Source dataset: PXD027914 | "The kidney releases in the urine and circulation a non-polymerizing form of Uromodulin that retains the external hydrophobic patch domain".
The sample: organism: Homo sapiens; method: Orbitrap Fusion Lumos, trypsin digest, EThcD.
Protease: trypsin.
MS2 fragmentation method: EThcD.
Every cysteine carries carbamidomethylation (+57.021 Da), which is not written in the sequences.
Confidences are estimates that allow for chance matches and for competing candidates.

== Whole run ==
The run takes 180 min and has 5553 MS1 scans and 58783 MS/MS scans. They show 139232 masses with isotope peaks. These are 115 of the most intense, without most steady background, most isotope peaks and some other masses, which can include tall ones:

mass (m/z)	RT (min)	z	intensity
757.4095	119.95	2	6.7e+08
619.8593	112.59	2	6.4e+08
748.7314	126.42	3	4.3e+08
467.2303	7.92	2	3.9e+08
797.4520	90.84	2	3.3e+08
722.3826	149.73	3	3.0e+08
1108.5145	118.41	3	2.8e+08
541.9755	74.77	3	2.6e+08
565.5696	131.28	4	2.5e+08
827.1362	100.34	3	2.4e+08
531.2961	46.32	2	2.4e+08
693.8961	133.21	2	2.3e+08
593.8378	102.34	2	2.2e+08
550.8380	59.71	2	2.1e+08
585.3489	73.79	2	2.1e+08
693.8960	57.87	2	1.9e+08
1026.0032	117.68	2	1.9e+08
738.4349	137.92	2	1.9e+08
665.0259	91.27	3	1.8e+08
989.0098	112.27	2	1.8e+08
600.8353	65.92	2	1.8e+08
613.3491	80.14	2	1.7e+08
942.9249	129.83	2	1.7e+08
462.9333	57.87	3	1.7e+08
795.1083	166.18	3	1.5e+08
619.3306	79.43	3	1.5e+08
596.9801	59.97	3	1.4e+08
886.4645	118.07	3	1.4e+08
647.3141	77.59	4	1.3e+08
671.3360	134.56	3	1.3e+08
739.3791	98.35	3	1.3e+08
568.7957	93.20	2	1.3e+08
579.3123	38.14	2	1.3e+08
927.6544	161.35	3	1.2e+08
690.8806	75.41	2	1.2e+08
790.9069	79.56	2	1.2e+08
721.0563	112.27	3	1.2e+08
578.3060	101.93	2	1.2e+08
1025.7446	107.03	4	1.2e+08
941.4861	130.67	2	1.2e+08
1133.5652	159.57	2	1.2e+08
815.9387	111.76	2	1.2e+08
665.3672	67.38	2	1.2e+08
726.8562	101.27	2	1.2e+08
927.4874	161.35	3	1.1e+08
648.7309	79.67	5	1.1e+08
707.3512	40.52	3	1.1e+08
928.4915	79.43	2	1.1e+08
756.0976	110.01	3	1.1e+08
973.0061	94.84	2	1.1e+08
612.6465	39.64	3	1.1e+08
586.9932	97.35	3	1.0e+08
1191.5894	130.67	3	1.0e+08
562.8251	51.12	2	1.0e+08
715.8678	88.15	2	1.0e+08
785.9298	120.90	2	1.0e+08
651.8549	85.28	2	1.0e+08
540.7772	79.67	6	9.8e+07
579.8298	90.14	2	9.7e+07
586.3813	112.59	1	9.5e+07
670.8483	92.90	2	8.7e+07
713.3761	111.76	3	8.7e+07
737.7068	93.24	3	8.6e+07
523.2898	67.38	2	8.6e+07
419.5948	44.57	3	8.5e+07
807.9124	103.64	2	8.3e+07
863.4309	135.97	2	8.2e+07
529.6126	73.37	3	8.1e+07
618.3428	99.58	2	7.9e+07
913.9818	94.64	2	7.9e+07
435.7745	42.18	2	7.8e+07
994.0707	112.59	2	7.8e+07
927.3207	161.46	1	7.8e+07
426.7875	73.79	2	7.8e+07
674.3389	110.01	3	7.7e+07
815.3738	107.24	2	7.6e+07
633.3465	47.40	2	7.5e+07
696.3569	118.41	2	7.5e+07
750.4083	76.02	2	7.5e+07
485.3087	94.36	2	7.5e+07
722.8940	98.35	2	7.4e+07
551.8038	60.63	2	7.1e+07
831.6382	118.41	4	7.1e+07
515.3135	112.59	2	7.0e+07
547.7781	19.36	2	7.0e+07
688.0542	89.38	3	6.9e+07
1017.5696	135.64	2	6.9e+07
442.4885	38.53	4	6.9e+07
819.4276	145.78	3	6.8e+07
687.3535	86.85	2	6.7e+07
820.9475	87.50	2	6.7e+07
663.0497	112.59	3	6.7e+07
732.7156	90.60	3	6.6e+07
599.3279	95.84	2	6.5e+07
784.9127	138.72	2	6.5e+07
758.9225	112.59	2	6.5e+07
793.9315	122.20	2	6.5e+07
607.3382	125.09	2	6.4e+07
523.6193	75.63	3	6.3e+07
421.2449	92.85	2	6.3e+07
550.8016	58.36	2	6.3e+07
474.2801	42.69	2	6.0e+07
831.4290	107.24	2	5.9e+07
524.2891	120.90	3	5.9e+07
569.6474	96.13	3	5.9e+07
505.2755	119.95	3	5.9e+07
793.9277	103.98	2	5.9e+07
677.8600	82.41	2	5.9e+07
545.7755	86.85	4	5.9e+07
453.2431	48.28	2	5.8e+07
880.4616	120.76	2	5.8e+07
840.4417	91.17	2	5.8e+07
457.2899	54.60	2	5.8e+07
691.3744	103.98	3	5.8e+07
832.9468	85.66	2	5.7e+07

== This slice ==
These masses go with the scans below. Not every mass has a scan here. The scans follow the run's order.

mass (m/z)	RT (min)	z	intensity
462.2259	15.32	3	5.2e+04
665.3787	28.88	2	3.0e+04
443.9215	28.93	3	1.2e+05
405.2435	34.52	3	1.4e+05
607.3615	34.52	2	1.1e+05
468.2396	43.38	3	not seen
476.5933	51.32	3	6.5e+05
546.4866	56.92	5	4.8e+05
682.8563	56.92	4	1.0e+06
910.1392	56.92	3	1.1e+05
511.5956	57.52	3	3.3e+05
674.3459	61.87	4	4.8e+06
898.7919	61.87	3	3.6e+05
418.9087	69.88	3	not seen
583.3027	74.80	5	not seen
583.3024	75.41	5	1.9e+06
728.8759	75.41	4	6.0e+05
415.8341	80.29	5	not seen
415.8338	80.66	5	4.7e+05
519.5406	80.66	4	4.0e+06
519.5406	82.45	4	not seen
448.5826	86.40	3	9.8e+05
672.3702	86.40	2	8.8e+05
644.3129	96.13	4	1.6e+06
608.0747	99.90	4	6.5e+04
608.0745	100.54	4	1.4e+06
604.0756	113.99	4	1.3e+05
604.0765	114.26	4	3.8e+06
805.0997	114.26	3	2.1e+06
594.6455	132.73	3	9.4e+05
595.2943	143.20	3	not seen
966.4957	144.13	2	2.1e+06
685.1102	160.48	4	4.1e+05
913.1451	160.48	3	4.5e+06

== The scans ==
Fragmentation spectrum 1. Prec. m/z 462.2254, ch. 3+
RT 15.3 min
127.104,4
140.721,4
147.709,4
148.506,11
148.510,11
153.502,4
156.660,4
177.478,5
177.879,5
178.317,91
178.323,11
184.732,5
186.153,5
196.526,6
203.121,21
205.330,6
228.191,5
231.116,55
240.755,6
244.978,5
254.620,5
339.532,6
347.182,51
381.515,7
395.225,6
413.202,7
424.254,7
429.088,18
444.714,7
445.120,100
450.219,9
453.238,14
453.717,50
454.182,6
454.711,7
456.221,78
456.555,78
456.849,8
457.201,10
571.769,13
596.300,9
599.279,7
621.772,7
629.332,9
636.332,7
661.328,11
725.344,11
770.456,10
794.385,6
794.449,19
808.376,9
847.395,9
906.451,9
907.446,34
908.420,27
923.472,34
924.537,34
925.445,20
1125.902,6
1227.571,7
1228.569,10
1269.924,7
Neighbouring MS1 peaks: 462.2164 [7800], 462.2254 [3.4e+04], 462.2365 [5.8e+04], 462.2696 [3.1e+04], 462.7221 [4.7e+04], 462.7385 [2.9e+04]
Best hit: ELGWASEGDKHR (fair)
Fragment annotation: 381.515 y_10³⁺, 424.254 z_3, 450.219 y_8²⁺, 456.221 parent-H2O³⁺, 456.555 parent-H2O³⁺ 13C, 571.769 y_10²⁺, 596.300 z_5, 661.328 c_6, 725.344 z_6, 847.395 c_8, 1227.571 c_11, 1228.569 c_11 13C

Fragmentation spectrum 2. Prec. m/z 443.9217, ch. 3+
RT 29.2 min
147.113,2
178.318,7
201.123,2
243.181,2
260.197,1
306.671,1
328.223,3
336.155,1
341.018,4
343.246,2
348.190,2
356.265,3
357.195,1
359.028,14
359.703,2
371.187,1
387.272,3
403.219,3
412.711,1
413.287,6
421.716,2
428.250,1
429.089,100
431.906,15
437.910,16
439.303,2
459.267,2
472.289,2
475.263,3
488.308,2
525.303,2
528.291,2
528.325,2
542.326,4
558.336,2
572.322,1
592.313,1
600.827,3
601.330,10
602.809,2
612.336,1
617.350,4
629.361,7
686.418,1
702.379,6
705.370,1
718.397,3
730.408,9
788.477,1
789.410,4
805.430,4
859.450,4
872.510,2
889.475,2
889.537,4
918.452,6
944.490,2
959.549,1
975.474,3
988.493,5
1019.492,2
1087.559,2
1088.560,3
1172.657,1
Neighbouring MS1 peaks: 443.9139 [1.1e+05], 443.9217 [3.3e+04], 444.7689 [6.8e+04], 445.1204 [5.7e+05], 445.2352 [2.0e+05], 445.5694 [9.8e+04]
Best hit: LKQALDSVSNVR (good)
Fragment annotation: 387.272 c_3, 428.250 b_8²⁺, 437.910 parent-H2O³⁺, 475.263 y_4, 600.827 z_11²⁺, 686.418 c_6, 872.510 c_8, 889.475 y_8, 944.490 z_9, 959.549 c_9, 1088.560 y_10, 1172.657 c_11
Likely also present: KPLGESTEEVLK, charge 3, m/z 443.91; its peaks: 147.113 y_1, 260.197 y_2, 488.308 y_4, 525.303 b_5, 612.336 b_6, 617.350 y_5, 718.397 y_6, 805.430 y_7

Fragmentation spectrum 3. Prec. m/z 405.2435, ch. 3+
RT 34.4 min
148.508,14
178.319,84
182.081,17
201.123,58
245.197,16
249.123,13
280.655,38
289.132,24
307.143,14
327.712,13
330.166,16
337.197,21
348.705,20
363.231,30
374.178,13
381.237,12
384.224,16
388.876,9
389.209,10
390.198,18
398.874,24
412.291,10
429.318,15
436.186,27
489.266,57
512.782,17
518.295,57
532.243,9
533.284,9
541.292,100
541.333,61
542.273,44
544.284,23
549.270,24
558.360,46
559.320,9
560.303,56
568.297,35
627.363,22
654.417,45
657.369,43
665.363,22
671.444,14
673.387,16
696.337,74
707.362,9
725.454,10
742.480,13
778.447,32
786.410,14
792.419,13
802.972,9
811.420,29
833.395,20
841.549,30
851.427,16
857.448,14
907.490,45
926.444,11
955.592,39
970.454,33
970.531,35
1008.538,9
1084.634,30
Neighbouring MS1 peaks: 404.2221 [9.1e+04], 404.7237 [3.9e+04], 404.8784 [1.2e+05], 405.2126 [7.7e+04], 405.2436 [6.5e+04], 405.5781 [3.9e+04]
Best hit: KVLAELAVNEK (firm)
Fragment annotation: 245.197 c_2, 280.655 y_5²⁺, 327.712 b_6²⁺, 337.197 y_6²⁺, 363.231 b_7²⁺, 374.178 z_3, 390.198 y_3, 412.291 b_4, 429.318 c_4, 489.266 y_4, 541.333 b_5, 544.284 z_5, 558.360 c_5, 560.303 y_5, 654.417 b_6, 657.369 z_6, 671.444 c_6, 673.387 y_6, 725.454 b_7, 742.480 c_7, 786.410 z_7, 841.549 c_8, 857.448 z_8, 955.592 c_9, 970.531 z_9, 1084.634 c_10

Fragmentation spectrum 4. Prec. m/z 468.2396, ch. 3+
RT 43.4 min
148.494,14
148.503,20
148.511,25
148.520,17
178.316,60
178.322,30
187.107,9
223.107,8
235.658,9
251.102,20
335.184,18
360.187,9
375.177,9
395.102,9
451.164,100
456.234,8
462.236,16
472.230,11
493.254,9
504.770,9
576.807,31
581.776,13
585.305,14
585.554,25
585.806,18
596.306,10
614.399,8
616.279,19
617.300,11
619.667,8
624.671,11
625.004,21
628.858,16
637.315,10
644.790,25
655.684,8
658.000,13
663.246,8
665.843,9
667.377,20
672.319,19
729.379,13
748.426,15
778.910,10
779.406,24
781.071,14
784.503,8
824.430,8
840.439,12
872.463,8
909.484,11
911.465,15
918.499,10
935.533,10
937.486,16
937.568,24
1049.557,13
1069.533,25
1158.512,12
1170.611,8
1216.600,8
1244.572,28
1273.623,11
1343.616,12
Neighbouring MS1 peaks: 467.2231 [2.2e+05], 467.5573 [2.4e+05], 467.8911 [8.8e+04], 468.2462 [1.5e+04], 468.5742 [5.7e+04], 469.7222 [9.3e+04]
Best hit: SYSKPMLSTGFGK (firm)
Fragment annotation: 187.107 y_2-NH3, 223.107 a_2, 251.102 b_2, 335.184 z_3, 456.234 c_8²⁺, 462.236 parent-H2O³⁺, 493.254 z_5, 576.807 y_11²⁺, 596.306 y_6, 637.315 c_12²⁺, 824.430 c_7, 911.465 c_8, 937.486 y_9, 1049.557 z_10, 1069.533 c_10, 1216.600 c_11, 1273.623 c_12

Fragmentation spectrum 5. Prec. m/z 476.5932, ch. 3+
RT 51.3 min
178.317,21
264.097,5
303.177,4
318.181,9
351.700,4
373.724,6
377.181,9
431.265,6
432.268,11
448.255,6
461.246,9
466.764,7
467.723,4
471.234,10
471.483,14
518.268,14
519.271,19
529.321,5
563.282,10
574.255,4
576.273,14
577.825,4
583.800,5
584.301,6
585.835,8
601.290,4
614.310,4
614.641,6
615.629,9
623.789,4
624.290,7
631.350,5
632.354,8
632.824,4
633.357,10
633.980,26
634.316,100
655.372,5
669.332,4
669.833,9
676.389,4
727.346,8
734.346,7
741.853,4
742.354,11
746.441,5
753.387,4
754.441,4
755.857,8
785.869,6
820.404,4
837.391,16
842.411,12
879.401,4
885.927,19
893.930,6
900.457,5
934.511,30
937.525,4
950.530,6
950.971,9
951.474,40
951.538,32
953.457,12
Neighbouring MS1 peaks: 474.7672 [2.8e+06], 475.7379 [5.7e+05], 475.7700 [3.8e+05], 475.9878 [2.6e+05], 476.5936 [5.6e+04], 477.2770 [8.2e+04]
Best hit: AADVLEHFELKR (tentative) or AADVIEHFELKR (tentative)
The sequence fits with Ile and with Leu.
Fragment annotation for the first candidate: 529.321 z_4, 563.282 b_10²⁺, 577.825 z_9²⁺, 585.835 y_9²⁺, 676.389 z_5, 753.387 c_7, 900.457 c_8

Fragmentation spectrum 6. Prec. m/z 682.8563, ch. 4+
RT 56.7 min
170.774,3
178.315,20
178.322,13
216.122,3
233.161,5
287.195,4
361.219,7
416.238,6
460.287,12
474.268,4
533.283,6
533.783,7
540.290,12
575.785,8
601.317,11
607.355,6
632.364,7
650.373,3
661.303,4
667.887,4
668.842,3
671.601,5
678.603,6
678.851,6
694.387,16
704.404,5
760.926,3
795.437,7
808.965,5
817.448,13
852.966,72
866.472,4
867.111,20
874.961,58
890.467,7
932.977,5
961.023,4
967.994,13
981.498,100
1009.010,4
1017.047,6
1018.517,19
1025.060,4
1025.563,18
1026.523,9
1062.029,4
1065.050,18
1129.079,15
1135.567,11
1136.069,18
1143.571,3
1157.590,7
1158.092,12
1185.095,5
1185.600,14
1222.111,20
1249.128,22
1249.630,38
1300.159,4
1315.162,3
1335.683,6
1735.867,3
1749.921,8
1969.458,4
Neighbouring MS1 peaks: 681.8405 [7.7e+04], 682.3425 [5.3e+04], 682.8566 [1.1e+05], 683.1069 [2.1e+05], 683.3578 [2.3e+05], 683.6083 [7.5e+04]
Best hit: KSQVFSTADDNQGAVTIHVLQGERK (firm)
Fragment annotation: 233.161 c_2, 287.195 z_2, 361.219 c_3, 416.238 z_3, 460.287 c_4, 474.268 z_4+H, 601.317 z_5, 607.355 c_5, 632.364 z_11²⁺, 661.303 b_12²⁺, 667.887 z_12²⁺, 678.603 parent-NH3⁴⁺, 678.851 parent-NH3⁴⁺ 13C, 694.387 c_6, 704.404 y_13²⁺, 795.437 c_7, 817.448 z_15²⁺, 866.472 c_8, 867.111 c_24³⁺, 874.961 z_16²⁺, 967.994 z_18²⁺, 981.498 c_9, 1018.517 z_19²⁺, 1026.523 y_19²⁺, 1062.029 z_20²⁺, 1065.050 c_20²⁺, 1129.079 c_21²⁺, 1135.567 z_21²⁺, 1136.069 z_21²⁺ 13C, 1143.571 y_21²⁺, 1157.590 c_22²⁺, 1158.092 c_22²⁺ 13C, 1185.095 z_22²⁺, 1222.111 c_23²⁺, 1249.128 z_23²⁺, 1249.630 z_23²⁺ 13C, 1300.159 c_24²⁺, 1749.921 z_16+H

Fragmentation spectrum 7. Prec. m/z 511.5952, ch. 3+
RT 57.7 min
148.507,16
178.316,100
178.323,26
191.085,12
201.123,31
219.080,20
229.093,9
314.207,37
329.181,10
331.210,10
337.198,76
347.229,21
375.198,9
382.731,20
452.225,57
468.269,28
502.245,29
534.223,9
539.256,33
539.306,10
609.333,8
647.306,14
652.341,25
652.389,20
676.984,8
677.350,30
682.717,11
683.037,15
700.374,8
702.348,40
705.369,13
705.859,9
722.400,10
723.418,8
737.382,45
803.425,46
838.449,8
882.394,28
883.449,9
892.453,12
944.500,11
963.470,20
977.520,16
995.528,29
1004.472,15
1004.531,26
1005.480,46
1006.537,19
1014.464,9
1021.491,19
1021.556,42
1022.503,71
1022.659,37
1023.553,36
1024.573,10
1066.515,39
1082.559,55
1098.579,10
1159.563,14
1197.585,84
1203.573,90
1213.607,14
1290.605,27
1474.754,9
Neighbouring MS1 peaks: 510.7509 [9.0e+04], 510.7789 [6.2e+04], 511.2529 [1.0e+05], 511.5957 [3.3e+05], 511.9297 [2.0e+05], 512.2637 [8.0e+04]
Best hit: YRDSLDDLAHSLK (firm)
Fragment annotation: 201.123 internal SL, 331.210 z_3, 337.198 c_2, 347.229 y_3, 452.225 c_3, 468.269 z_4, 539.256 c_4, 539.306 z_5, 652.341 c_5, 652.389 z_6, 677.350 z_12²⁺, 702.348 c_12²⁺, 882.394 c_7, 883.449 z_8+H, 995.528 z_9, 1066.515 c_9, 1082.559 z_10, 1098.579 y_10, 1197.585 z_11, 1203.573 c_10, 1213.607 y_11, 1290.605 c_11

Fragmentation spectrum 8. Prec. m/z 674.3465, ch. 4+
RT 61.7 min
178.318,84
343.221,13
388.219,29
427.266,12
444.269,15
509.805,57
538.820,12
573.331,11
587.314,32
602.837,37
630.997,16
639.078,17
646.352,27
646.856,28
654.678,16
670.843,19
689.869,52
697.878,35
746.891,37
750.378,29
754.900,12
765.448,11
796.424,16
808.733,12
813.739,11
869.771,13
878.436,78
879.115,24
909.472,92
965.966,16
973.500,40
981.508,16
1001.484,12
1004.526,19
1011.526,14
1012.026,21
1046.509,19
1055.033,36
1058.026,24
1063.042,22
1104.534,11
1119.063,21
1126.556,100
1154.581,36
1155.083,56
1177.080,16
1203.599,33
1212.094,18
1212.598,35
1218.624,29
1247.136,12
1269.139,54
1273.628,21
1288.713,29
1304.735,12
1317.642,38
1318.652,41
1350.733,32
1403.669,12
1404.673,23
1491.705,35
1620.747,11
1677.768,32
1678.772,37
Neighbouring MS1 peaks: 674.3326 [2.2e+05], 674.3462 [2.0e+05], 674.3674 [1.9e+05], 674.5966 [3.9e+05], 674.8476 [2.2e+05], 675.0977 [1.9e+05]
Best hit: AAIDAQYAGEPVNSSEGRPALHTALR (firm)
Fragment annotation: 343.221 z_3, 388.219 c_4, 444.269 z_4, 509.805 z_9²⁺, 587.314 c_6, 602.837 z_11²⁺, 630.997 y_18³⁺, 646.352 z_12²⁺, 646.856 z_12²⁺ 13C, 654.678 y_19³⁺, 689.869 z_13²⁺, 697.878 y_13²⁺, 746.891 z_14²⁺, 750.378 c_7, 754.900 y_14²⁺, 765.448 z_7, 796.424 z_15²⁺, 808.733 c_24³⁺, 813.739 y_23³⁺, 869.771 z_25³⁺, 878.436 c_9, 909.472 z_17²⁺, 965.966 c_19²⁺, 973.500 z_19²⁺, 981.508 y_19²⁺, 1001.484 c_20²⁺, 1055.033 z_20²⁺, 1058.026 c_21²⁺, 1063.042 y_20²⁺, 1104.534 c_11, 1119.063 z_21²⁺, 1126.556 c_22²⁺, 1154.581 z_22²⁺, 1155.083 z_22²⁺ 13C, 1177.080 c_23²⁺, 1203.599 c_12, 1212.094 z_23²⁺, 1212.598 c_24²⁺, 1269.139 c_25²⁺, 1317.642 c_13, 1318.652 c_13 13C, 1403.669 c_14-H, 1404.673 c_14, 1491.705 c_15, 1620.747 c_16, 1677.768 c_17, 1678.772 c_17 13C

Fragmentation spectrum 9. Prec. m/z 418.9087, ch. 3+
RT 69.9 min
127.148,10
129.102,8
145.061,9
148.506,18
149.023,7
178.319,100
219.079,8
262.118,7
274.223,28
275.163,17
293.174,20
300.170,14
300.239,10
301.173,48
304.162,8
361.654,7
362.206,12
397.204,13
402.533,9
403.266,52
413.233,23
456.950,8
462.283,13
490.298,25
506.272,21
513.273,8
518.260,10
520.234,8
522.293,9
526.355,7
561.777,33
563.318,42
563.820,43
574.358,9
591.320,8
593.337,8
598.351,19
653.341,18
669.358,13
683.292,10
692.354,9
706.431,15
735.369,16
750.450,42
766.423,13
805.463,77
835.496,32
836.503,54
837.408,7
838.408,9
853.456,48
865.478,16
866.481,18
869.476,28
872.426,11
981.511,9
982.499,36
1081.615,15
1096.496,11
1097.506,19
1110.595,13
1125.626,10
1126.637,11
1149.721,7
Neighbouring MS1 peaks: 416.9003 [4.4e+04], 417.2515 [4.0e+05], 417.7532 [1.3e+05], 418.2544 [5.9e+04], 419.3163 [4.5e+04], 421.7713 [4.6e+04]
Best hit: KKESIFDIFK (firm)
Fragment annotation: 129.102 b_2²⁺, 274.223 c_2, 403.266 c_3, 413.233 parent-NH3³⁺, 490.298 c_4, 506.272 z_4, 522.293 y_4, 563.318 c_9²⁺, 563.820 c_9²⁺ 13C, 653.341 z_5, 669.358 y_5, 750.450 c_6, 766.423 z_6, 853.456 z_7, 865.478 c_7, 866.481 c_7 13C, 869.476 y_7, 982.499 z_8, 1110.595 z_9, 1125.626 c_9, 1126.637 c_9 13C

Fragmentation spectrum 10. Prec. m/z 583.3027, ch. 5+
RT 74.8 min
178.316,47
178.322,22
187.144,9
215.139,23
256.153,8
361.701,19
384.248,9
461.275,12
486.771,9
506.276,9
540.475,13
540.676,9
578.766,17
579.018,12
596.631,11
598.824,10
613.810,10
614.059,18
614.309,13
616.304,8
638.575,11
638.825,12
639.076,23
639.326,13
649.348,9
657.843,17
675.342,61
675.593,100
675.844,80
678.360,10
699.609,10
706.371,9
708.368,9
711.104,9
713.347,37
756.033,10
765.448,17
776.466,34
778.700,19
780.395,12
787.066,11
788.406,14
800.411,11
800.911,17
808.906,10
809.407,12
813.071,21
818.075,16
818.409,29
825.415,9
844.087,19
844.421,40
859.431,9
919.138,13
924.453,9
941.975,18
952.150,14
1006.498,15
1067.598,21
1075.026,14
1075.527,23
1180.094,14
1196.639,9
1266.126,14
Best hit: TLFVGIQHPGETGGSTWPEHLPNGKPR (firm)
Fragment annotation: 187.144 a_2, 215.139 b_2, 256.153 z_2, 384.248 z_3, 461.275 b_4, 540.475 y_25⁵⁺, 540.676 y_25⁵⁺ 13C, 598.824 c_11²⁺, 616.304 z_17³⁺, 649.348 c_12²⁺, 657.843 z_11²⁺, 706.371 c_14²⁺, 708.368 z_12²⁺, 713.347 z_20³⁺, 756.033 z_21³⁺, 765.448 z_7, 776.466 c_7, 780.395 z_14²⁺, 787.066 c_22³⁺, 788.406 y_14²⁺, 800.411 c_16²⁺, 800.911 c_16²⁺ 13C, 808.906 z_15²⁺, 809.407 z_15²⁺ 13C, 818.075 y_23³⁺, 818.409 y_23³⁺ 13C, 844.087 c_24³⁺, 844.421 c_24³⁺ 13C, 859.431 z_16²⁺, 919.138 c_26³⁺, 924.453 b_18-H2O²⁺, 941.975 c_18²⁺, 1006.498 c_19²⁺, 1067.598 c_10, 1075.026 c_20²⁺, 1075.527 c_20²⁺ 13C, 1180.094 c_22²⁺, 1196.639 c_11

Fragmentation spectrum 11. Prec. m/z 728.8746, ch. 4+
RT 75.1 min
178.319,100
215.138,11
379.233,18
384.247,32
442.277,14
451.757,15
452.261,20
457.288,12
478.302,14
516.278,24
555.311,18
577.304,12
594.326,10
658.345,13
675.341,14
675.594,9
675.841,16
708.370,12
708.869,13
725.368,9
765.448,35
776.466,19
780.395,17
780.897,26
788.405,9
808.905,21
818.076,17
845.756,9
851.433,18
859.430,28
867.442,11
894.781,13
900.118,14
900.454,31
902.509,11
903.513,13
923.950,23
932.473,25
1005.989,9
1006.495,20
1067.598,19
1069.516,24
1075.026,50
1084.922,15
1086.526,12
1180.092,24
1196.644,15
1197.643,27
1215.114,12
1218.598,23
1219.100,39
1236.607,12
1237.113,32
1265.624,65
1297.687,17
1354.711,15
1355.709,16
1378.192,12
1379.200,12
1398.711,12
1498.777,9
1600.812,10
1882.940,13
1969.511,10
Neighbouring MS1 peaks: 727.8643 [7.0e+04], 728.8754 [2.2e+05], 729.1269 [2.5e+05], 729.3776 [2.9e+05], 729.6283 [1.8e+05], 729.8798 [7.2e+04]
Same neutral mass as scan 10, at another charge and at about the same time. Recurring here: scan 10's y_14²⁺, y_23³⁺, z_3, z_7, z_12²⁺, z_14²⁺, z_15²⁺ and z_16²⁺.
Best hit: TLFVGIQHPGETGGSTWPEHLPNGKPR (firm)
Fragment annotation: 215.138 b_2, 379.233 c_3, 384.247 z_3, 442.277 z_4+H, 451.757 z_8²⁺, 457.288 y_4, 478.302 c_4, 516.278 z_9²⁺, 555.311 z_5, 675.341 y_25⁴⁺, 675.594 y_25⁴⁺ 13C, 675.841 y_25⁴⁺ 13C2, 708.370 z_12²⁺, 708.869 z_12²⁺ 13C, 765.448 z_7, 776.466 c_7, 780.395 z_14²⁺, 780.897 z_14²⁺ 13C, 788.405 y_14²⁺, 808.905 z_15²⁺, 818.076 y_23³⁺, 845.756 z_24³⁺, 859.430 z_16²⁺, 867.442 y_16²⁺, 894.781 z_25³⁺, 900.118 y_25³⁺, 900.454 y_25³⁺ 13C, 902.509 z_8, 903.513 z_8+H, 923.950 z_17²⁺, 932.473 z_26³⁺, 1006.495 c_19²⁺, 1067.598 c_10, 1069.516 z_20²⁺, 1075.026 c_20²⁺, 1180.092 c_22²⁺, 1196.644 c_11, 1218.598 z_23²⁺, 1219.100 z_23²⁺ 13C, 1237.113 c_23²⁺, 1265.624 c_24²⁺, 1297.687 c_12, 1354.711 c_13, 1355.709 c_13 13C, 1378.192 c_26²⁺, 1882.940 c_18

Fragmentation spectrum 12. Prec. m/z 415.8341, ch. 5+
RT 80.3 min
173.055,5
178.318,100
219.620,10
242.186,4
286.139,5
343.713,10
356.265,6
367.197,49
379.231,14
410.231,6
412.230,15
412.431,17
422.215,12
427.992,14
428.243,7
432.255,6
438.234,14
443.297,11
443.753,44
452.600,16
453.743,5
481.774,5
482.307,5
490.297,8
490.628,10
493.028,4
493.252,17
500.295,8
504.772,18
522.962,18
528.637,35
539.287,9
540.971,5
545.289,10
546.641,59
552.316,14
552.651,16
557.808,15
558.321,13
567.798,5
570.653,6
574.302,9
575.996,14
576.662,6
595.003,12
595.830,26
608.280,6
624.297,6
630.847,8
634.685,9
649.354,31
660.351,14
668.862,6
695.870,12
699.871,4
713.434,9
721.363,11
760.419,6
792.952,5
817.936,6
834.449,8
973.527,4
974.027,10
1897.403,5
Best hit: LKPSDKAELDKLLDAAGYK (firm)
Fragment annotation: 219.620 y_4²⁺, 242.186 b_2, 343.713 c_6²⁺, 356.265 c_3, 367.197 y_3, 379.231 c_7²⁺, 412.230 parent-H2O⁵⁺, 412.431 parent-NH3⁵⁺, 422.215 z_4, 438.234 y_4, 443.297 c_4, 443.753 c_8²⁺, 452.600 c_12³⁺, 481.774 z_9²⁺, 490.297 c_13³⁺, 490.628 c_13³⁺ 13C, 493.252 z_5, 500.295 c_9²⁺, 522.962 b_14³⁺, 528.637 c_14³⁺, 539.287 z_10²⁺, 545.289 z_15³⁺, 546.641 b_15³⁺, 552.316 c_15³⁺, 552.651 c_15³⁺ 13C, 557.808 c_10²⁺, 558.321 c_5, 574.302 z_16³⁺, 575.996 c_16³⁺, 595.003 c_17³⁺, 595.830 z_11²⁺, 608.280 z_6, 624.297 y_6, 649.354 c_18³⁺, 660.351 z_12²⁺, 695.870 z_13²⁺, 721.363 z_7, 834.449 z_8, 973.527 c_18²⁺, 974.027 c_18²⁺ 13C

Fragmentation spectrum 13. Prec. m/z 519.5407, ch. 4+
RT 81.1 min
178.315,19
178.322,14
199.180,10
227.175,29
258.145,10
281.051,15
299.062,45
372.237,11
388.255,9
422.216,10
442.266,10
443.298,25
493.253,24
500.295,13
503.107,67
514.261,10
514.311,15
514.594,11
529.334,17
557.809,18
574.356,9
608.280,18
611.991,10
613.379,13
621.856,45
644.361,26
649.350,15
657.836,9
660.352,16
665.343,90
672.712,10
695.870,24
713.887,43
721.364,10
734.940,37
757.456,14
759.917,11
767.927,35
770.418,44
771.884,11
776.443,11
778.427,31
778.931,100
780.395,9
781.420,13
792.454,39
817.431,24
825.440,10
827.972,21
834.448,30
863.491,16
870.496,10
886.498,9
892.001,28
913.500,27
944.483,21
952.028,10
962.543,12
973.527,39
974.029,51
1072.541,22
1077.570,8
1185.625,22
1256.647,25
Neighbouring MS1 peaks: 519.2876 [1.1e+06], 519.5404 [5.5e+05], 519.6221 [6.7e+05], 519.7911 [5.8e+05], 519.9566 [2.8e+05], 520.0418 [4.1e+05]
The same neutral mass as scan 12, at another charge. Recurring here: scan 12's c_18²⁺, z_4, z_5, z_6, z_7, z_8, z_12²⁺ and z_13²⁺.
Best hit: LKPSDKAELDKLLDAAGYK (firm)
Fragment annotation: 422.216 z_4, 442.266 internal KAEL, 443.298 c_4, 493.253 z_5, 500.295 c_9²⁺, 557.809 c_10²⁺, 608.280 z_6, 611.991 y_17³⁺, 621.856 c_11²⁺, 660.352 z_12²⁺, 695.870 z_13²⁺, 721.364 z_7, 734.940 c_13²⁺, 757.456 c_7, 759.917 z_14²⁺, 767.927 y_14²⁺, 792.454 c_14²⁺, 817.431 z_15²⁺, 825.440 y_15²⁺, 827.972 c_15²⁺, 834.448 z_8, 863.491 c_16²⁺, 886.498 c_8, 892.001 c_17²⁺, 962.543 z_9, 973.527 c_18²⁺, 974.029 c_18²⁺ 13C, 1077.570 z_10

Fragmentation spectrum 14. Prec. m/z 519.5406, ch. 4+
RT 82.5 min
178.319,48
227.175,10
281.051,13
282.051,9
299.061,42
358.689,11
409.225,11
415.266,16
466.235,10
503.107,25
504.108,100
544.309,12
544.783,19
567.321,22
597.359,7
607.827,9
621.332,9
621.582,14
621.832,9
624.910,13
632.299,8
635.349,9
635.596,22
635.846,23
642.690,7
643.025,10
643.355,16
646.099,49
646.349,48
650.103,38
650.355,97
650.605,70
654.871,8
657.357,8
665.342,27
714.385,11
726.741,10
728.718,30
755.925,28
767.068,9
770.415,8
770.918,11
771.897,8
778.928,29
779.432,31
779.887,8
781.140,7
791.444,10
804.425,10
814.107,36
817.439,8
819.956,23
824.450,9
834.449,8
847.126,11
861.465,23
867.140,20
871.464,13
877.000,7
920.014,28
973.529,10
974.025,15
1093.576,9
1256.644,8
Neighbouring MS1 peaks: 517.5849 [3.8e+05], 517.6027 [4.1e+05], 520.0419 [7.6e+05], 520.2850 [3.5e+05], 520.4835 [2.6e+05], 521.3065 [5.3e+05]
Same precursor as scan 13. Recurring here: scan 13's c_18²⁺, z_8 and z_15²⁺.
Best hit: LKPSDKAELDKLLDAAGYK (tentative)
Fragment annotation: 409.225 b_11³⁺, 817.439 z_15²⁺, 834.449 z_8, 973.529 c_18²⁺, 974.025 c_18²⁺ 13C, 1093.576 y_10

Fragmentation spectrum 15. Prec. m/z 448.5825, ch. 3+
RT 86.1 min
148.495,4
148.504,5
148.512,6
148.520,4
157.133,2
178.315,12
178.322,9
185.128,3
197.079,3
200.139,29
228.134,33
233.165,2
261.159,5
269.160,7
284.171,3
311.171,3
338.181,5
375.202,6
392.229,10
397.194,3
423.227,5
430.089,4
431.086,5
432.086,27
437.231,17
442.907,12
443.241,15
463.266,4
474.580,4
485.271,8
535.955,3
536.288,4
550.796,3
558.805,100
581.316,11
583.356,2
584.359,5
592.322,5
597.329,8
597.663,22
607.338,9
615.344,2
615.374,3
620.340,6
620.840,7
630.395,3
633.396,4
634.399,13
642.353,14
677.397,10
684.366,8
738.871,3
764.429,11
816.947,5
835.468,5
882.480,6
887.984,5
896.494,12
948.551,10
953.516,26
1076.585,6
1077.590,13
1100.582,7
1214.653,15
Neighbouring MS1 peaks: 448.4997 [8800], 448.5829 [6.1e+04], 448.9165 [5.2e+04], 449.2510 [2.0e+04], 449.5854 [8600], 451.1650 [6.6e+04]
Best hit: NIFALTSALEHK (firm)
Fragment annotation: 157.133 internal AL-CO, 185.128 internal AL, 200.139 a_2, 228.134 b_2, 233.165 internal IF-CO, 261.159 internal IF, 269.160 z_2+H, 284.171 y_2, 375.202 b_3, 392.229 c_3, 397.194 z_3, 442.907 parent-NH3³⁺, 443.241 parent-NH3³⁺ 13C, 463.266 c_4, 485.271 y_9²⁺, 550.796 z_10²⁺, 558.805 y_10²⁺, 581.316 z_5, 597.329 y_5, 607.338 z_11²⁺, 615.344 y_11²⁺, 677.397 c_6, 684.366 y_6, 764.429 c_7, 835.468 c_8, 882.480 z_8, 948.551 c_9, 953.516 z_9, 1076.585 c_10-H, 1077.590 c_10, 1100.582 z_10, 1214.653 c_11

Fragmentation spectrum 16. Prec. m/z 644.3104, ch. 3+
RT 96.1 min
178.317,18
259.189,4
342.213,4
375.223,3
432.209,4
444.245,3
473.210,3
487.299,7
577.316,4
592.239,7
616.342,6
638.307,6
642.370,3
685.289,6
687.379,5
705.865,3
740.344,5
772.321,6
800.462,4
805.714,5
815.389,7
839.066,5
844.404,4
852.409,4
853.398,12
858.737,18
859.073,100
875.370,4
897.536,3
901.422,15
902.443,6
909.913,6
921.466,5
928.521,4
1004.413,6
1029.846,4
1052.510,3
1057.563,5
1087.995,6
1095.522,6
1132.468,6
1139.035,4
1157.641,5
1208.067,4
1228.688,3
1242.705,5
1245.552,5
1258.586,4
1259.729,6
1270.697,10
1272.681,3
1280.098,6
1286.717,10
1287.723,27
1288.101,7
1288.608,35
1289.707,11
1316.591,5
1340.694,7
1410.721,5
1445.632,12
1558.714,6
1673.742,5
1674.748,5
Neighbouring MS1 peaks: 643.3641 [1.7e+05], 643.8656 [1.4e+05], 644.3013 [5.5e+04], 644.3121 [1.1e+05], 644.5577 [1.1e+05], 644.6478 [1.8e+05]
Best hit: LDGECWPEQLAELDKK (firm)
Fragment annotation: 259.189 z_2, 375.223 z_3+H, 432.209 c_4, 487.299 z_4, 592.239 c_5, 616.342 z_5, 638.307 parent-H2O³⁺, 687.379 z_6, 800.462 z_7, 815.389 z_13²⁺, 875.370 c_7, 901.422 c_15²⁺, 928.521 z_8, 1004.413 c_8, 1057.563 z_9, 1132.468 c_9, 1245.552 c_10, 1316.591 c_11, 1340.694 z_11, 1445.632 c_12, 1558.714 c_13, 1673.742 c_14, 1674.748 c_14 13C

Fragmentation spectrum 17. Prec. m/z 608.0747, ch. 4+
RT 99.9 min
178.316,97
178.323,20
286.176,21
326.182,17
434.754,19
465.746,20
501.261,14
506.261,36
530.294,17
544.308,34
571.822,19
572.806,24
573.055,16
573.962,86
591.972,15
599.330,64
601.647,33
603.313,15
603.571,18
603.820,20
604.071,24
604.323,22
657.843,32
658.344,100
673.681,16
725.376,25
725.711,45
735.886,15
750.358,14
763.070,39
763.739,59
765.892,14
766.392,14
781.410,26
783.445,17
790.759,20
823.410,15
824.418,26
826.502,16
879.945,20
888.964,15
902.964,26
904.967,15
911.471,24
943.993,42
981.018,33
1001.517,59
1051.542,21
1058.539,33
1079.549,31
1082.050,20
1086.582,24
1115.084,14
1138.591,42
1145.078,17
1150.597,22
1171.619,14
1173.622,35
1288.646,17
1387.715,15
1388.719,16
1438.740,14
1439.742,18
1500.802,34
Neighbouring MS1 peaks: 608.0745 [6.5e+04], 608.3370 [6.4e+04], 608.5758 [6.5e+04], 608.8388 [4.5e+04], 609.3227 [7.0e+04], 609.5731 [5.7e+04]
Best hit: AALGVDKIDSWDVLM[+15.9949]KPENIAK (firm)
Fragment annotation: 465.746 z_8²⁺, 530.294 y_9²⁺, 544.308 c_6, 571.822 z_10²⁺, 603.571 parent-H2O⁴⁺, 603.820 parent-NH3⁴⁺, 604.071 parent-NH3⁴⁺ 13C, 604.323 parent-NH3⁴⁺ 13C2, 725.376 y_19³⁺, 725.711 y_19³⁺ 13C, 763.070 y_20³⁺, 765.892 z_13²⁺, 766.392 z_13²⁺ 13C, 781.410 z_21³⁺, 783.445 z_7, 823.410 z_14²⁺, 824.418 c_15²⁺, 943.993 z_16²⁺, 1001.517 c_18²⁺, 1058.539 c_19²⁺, 1079.549 z_19²⁺, 1115.084 c_20²⁺, 1138.591 b_11-H2O, 1150.597 c_21²⁺, 1171.619 z_21²⁺, 1173.622 c_11, 1288.646 c_12, 1387.715 c_13, 1388.719 c_13 13C, 1500.802 c_14

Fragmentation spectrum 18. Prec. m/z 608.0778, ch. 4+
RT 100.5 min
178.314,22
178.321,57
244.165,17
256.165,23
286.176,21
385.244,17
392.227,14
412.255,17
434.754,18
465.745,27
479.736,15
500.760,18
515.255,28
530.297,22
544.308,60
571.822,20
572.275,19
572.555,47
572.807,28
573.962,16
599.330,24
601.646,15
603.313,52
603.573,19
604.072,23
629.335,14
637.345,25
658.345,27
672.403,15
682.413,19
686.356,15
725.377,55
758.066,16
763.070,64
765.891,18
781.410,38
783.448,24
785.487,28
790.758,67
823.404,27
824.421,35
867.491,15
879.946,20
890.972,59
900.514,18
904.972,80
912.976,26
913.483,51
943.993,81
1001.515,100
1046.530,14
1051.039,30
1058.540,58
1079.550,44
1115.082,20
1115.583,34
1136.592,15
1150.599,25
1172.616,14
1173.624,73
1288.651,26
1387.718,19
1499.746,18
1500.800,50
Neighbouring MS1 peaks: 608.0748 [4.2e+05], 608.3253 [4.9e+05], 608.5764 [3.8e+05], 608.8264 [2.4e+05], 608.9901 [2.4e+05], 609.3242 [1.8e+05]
The same precursor as scan 17. The peaks in common include that scan's z_7, z_8²⁺, z_10²⁺, z_13²⁺, z_14²⁺, z_16²⁺, z_19²⁺ and z_21³⁺.
Best hit: AALGVDKIDSWDVLM[+15.9949]KPENIAK (good)
Fragment annotation: 256.165 b_3, 392.227 z_7²⁺, 412.255 b_5, 465.745 z_8²⁺, 530.297 y_9²⁺, 544.308 c_6, 571.822 z_10²⁺, 572.555 y_20⁴⁺, 572.807 y_20⁴⁺ 13C, 603.573 parent-H2O⁴⁺, 629.335 z_11²⁺, 637.345 y_11²⁺, 672.403 c_7, 725.377 y_19³⁺, 763.070 y_20³⁺, 765.891 z_13²⁺, 781.410 z_21³⁺, 783.448 z_7, 785.487 c_8, 823.404 z_14²⁺, 824.421 c_15²⁺, 900.514 c_9, 943.993 z_16²⁺, 1001.515 c_18²⁺, 1051.039 z_18²⁺, 1058.540 c_19²⁺, 1079.550 z_19²⁺, 1115.082 c_20²⁺, 1115.583 c_20²⁺ 13C, 1150.599 c_21²⁺, 1172.616 c_11-H, 1173.624 c_11, 1288.651 c_12, 1387.718 c_13, 1500.800 c_14

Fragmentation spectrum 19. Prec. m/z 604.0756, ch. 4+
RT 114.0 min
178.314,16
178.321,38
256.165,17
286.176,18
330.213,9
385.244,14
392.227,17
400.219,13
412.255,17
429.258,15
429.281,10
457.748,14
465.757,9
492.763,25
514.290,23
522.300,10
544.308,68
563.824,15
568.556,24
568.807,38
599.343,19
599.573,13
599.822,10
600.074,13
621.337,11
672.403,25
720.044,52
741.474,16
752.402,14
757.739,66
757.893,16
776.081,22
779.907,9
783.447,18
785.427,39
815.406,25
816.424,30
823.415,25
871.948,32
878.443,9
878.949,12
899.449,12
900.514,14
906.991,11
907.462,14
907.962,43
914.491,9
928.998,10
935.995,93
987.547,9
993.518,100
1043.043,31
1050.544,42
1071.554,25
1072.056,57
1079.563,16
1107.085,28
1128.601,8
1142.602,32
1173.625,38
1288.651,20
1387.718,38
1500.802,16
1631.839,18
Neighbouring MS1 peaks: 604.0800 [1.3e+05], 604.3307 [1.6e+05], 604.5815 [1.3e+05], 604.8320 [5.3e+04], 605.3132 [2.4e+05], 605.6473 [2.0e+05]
Relative to scan 17, the neutral mass is about 16.00 Da lighter. Shared peaks include scan 17's c_6, c_11, c_12, c_13, c_14 and z_7. Moved by the same mass, divided by the ion's charge: that scan's c_15²⁺ to 816.424, c_18²⁺ to 993.518, c_19²⁺ to 1050.544, c_20²⁺ to 1107.085, c_21²⁺ to 1142.602.
Best hit: AALGVDKIDSWDVLMKPENIAK (firm)
Fragment annotation: 256.165 b_3, 330.213 c_4, 392.227 z_7²⁺, 400.219 internal GVDK, 412.255 b_5, 429.258 z_4, 429.281 c_5, 457.748 z_8²⁺, 465.757 y_8²⁺, 514.290 z_9²⁺, 522.300 y_9²⁺, 544.308 c_6, 563.824 z_10²⁺, 568.556 y_20⁴⁺, 568.807 y_20⁴⁺ 13C, 599.573 parent-H2O⁴⁺, 599.822 parent-NH3⁴⁺, 600.074 parent-NH3⁴⁺ 13C, 621.337 z_11²⁺, 672.403 c_7, 720.044 y_19³⁺, 752.402 z_20³⁺, 757.739 y_20³⁺, 757.893 z_13²⁺, 776.081 z_21³⁺, 783.447 z_7, 815.406 z_14²⁺, 816.424 c_15²⁺, 823.415 y_14²⁺, 900.514 c_9, 914.491 z_8, 928.998 c_17²⁺, 935.995 z_16²⁺, 987.547 c_10, 993.518 c_18²⁺, 1043.043 z_18²⁺, 1050.544 c_19²⁺, 1071.554 z_19²⁺, 1072.056 z_19²⁺ 13C, 1079.563 y_19²⁺, 1107.085 c_20²⁺, 1142.602 c_21²⁺, 1173.625 c_11, 1288.651 c_12, 1387.718 c_13, 1500.802 c_14, 1631.839 c_15

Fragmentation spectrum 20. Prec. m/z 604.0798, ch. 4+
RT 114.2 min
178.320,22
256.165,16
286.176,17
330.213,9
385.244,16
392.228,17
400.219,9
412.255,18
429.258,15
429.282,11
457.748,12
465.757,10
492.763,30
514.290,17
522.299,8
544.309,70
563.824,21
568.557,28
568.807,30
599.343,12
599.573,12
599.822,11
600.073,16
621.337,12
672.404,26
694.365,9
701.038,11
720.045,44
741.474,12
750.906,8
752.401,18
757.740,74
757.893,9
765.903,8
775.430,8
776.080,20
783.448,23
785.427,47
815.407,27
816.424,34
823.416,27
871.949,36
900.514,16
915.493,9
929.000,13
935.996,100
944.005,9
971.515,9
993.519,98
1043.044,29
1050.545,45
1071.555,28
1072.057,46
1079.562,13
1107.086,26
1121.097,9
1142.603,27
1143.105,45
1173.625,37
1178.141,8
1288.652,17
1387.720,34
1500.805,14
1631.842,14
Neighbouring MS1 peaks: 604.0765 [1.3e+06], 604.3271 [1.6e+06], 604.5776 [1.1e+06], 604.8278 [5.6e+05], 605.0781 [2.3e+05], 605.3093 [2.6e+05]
The same precursor as scan 19 and at about the same time. Recurring here: scan 19's z_11²⁺, z_13²⁺, z_14²⁺, z_16²⁺, z_18²⁺, z_19²⁺, z_20³⁺ and z_21³⁺.
Best hit: AALGVDKIDSWDVLMKPENIAK (good)
Fragment annotation: 256.165 b_3, 330.213 c_4, 392.228 z_7²⁺, 400.219 internal GVDK, 412.255 b_5, 429.258 z_4, 429.282 c_5, 457.748 z_8²⁺, 465.757 y_8²⁺, 514.290 z_9²⁺, 522.299 y_9²⁺, 544.309 c_6, 563.824 z_10²⁺, 568.557 y_20⁴⁺, 568.807 y_20⁴⁺ 13C, 599.573 parent-H2O⁴⁺, 599.822 parent-NH3⁴⁺, 600.073 parent-NH3⁴⁺ 13C, 621.337 z_11²⁺, 672.404 c_7, 694.365 c_13²⁺, 701.038 y_18³⁺, 720.045 y_19³⁺, 750.906 c_14²⁺, 752.401 z_20³⁺, 757.740 y_20³⁺, 757.893 z_13²⁺, 765.903 y_13²⁺, 776.080 z_21³⁺, 783.448 z_7, 815.407 z_14²⁺, 816.424 c_15²⁺, 823.416 y_14²⁺, 900.514 c_9, 915.493 z_8+H, 929.000 c_17²⁺, 935.996 z_16²⁺, 944.005 y_16²⁺, 993.519 c_18²⁺, 1043.044 z_18²⁺, 1050.545 c_19²⁺, 1071.555 z_19²⁺, 1072.057 z_19²⁺ 13C, 1079.562 y_19²⁺, 1107.086 c_20²⁺, 1142.603 c_21²⁺, 1143.105 c_21²⁺ 13C, 1173.625 c_11, 1288.652 c_12, 1387.720 c_13, 1500.805 c_14, 1631.842 c_15

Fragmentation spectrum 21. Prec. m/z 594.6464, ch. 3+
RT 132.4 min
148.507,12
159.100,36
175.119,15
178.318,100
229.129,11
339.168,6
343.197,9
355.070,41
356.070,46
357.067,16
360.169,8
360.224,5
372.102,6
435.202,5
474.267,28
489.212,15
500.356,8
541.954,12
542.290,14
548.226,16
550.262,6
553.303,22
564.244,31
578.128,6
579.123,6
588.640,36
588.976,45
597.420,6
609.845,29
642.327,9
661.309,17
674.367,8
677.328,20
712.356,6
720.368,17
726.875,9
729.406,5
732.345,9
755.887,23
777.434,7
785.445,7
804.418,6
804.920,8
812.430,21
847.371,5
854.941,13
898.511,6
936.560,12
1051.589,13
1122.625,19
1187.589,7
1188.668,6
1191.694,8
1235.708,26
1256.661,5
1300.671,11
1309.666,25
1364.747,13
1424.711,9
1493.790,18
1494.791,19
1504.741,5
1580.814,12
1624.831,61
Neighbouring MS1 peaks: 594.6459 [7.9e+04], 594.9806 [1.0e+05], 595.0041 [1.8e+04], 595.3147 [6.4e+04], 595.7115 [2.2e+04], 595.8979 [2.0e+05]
Best hit: GTLANLLVHDALEEMR (firm)
Fragment annotation: 159.100 z_1, 175.119 y_1, 339.168 y_5²⁺, 343.197 b_4, 360.224 c_4, 435.202 y_3, 474.267 c_5, 541.954 y_14³⁺, 542.290 y_14³⁺ 13C, 548.226 z_4, 550.262 y_9²⁺, 553.303 b_11²⁺, 564.244 y_4, 588.640 parent-H2O³⁺, 588.976 parent-H2O³⁺ 13C, 609.845 b_12²⁺, 661.309 z_5, 674.367 b_13²⁺, 677.328 y_5, 712.356 z_12²⁺, 720.368 y_12²⁺, 732.345 z_6, 755.887 y_13²⁺, 812.430 y_14²⁺, 847.371 z_7, 854.941 z_15²⁺, 936.560 c_9, 1051.589 c_10, 1122.625 c_11, 1235.708 c_12, 1309.666 z_11, 1364.747 c_13, 1424.711 z_12+H, 1493.790 c_14, 1494.791 c_14 13C, 1624.831 c_15

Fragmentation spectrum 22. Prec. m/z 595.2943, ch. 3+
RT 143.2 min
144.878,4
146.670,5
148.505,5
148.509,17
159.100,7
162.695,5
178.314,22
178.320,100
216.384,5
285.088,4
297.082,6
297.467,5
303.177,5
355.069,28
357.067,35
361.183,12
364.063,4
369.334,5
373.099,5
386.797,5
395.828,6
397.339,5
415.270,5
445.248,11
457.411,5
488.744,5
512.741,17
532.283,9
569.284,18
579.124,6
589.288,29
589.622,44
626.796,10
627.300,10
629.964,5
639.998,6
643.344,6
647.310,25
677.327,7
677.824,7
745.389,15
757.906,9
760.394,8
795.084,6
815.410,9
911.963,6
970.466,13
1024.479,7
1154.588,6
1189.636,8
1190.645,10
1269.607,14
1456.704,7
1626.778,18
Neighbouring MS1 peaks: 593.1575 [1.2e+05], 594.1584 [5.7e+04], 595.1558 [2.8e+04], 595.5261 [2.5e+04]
Best hit: DVVHELMEALDTQQR (good)
Fragment annotation: 159.100 z_1, 303.177 y_2, 512.741 b_9²⁺, 532.283 y_4, 569.284 b_10²⁺, 589.288 parent-H2O³⁺, 589.622 parent-NH3³⁺, 626.796 b_11²⁺, 627.300 b_11²⁺ 13C, 647.310 y_5, 677.327 b_12²⁺, 677.824 b_12²⁺ 13C, 760.394 y_6, 815.410 z_7, 970.466 c_8, 1024.479 b_9, 1154.588 c_10, 1269.607 c_11, 1626.778 c_14

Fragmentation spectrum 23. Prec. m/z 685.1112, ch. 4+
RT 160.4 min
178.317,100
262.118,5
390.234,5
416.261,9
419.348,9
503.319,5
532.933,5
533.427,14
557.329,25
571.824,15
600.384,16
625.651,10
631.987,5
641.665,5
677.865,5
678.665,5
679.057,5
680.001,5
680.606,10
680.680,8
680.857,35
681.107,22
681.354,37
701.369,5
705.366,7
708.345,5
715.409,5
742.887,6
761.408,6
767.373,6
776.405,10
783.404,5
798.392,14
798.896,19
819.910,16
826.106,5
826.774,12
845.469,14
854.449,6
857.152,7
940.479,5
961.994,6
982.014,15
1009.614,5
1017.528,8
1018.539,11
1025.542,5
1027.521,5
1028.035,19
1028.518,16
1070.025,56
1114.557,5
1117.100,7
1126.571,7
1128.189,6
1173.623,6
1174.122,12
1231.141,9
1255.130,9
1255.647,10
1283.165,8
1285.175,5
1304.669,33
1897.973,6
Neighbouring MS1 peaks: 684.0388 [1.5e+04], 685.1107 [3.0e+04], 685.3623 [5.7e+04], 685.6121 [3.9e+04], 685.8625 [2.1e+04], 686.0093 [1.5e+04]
Best hit: NFGGNVVAAISHLGEEPSINDLIGSVK (firm)
Fragment annotation: 262.118 b_2, 390.234 y_4, 503.319 y_5, 571.824 y_11²⁺, 600.384 z_6, 677.865 c_14²⁺, 680.606 parent-H2O⁴⁺, 680.857 parent-NH3⁴⁺, 681.107 parent-NH3⁴⁺ 13C, 681.354 parent-NH3⁴⁺ 13C2, 705.366 c_7, 715.409 z_7, 776.405 c_8, 798.392 b_16²⁺, 798.896 b_16²⁺ 13C, 826.106 y_25³⁺, 845.469 y_8, 854.449 y_16²⁺, 982.014 z_19²⁺, 1017.528 z_20²⁺, 1025.542 y_20²⁺, 1070.025 c_21²⁺, 1126.571 c_22²⁺, 1173.623 z_23²⁺, 1174.122 z_23²⁺ 13C, 1255.130 c_25²⁺, 1304.669 c_26²⁺

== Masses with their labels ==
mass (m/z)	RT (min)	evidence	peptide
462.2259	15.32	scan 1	ELGWASEGDKHR (uncertain)
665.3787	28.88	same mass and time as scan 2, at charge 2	LKQALDSVSNVR
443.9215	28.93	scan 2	LKQALDSVSNVR
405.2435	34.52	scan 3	KVLAELAVNEK
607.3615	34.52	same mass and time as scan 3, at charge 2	KVLAELAVNEK
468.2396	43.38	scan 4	SYSKPMLSTGFGK
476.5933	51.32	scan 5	AADVLEHFELKR (I or L uncertain)
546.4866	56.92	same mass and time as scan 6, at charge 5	KSQVFSTADDNQGAVTIHVLQGERK
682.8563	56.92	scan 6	KSQVFSTADDNQGAVTIHVLQGERK
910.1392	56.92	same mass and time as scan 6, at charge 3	KSQVFSTADDNQGAVTIHVLQGERK
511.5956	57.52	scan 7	YRDSLDDLAHSLK
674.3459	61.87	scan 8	AAIDAQYAGEPVNSSEGRPALHTALR
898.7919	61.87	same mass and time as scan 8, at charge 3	AAIDAQYAGEPVNSSEGRPALHTALR
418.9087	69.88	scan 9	KKESIFDIFK
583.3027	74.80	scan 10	TLFVGIQHPGETGGSTWPEHLPNGKPR
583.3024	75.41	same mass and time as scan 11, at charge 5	TLFVGIQHPGETGGSTWPEHLPNGKPR
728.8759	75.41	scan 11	TLFVGIQHPGETGGSTWPEHLPNGKPR
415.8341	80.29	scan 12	LKPSDKAELDKLLDAAGYK
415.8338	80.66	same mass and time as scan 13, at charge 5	LKPSDKAELDKLLDAAGYK
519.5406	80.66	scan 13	LKPSDKAELDKLLDAAGYK
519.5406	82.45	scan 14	LKPSDKAELDKLLDAAGYK (uncertain)
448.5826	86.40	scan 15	NIFALTSALEHK
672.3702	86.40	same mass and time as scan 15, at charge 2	NIFALTSALEHK
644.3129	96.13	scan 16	LDGECWPEQLAELDKK
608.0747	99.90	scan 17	AALGVDKIDSWDVLM[+15.9949]KPENIAK
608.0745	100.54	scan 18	AALGVDKIDSWDVLM[+15.9949]KPENIAK
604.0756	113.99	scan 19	AALGVDKIDSWDVLMKPENIAK
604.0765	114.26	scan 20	AALGVDKIDSWDVLMKPENIAK
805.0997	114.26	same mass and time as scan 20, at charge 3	AALGVDKIDSWDVLMKPENIAK
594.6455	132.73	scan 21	GTLANLLVHDALEEMR
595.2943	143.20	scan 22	DVVHELMEALDTQQR
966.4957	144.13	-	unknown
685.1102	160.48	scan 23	NFGGNVVAAISHLGEEPSINDLIGSVK
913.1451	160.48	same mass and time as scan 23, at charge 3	NFGGNVVAAISHLGEEPSINDLIGSVK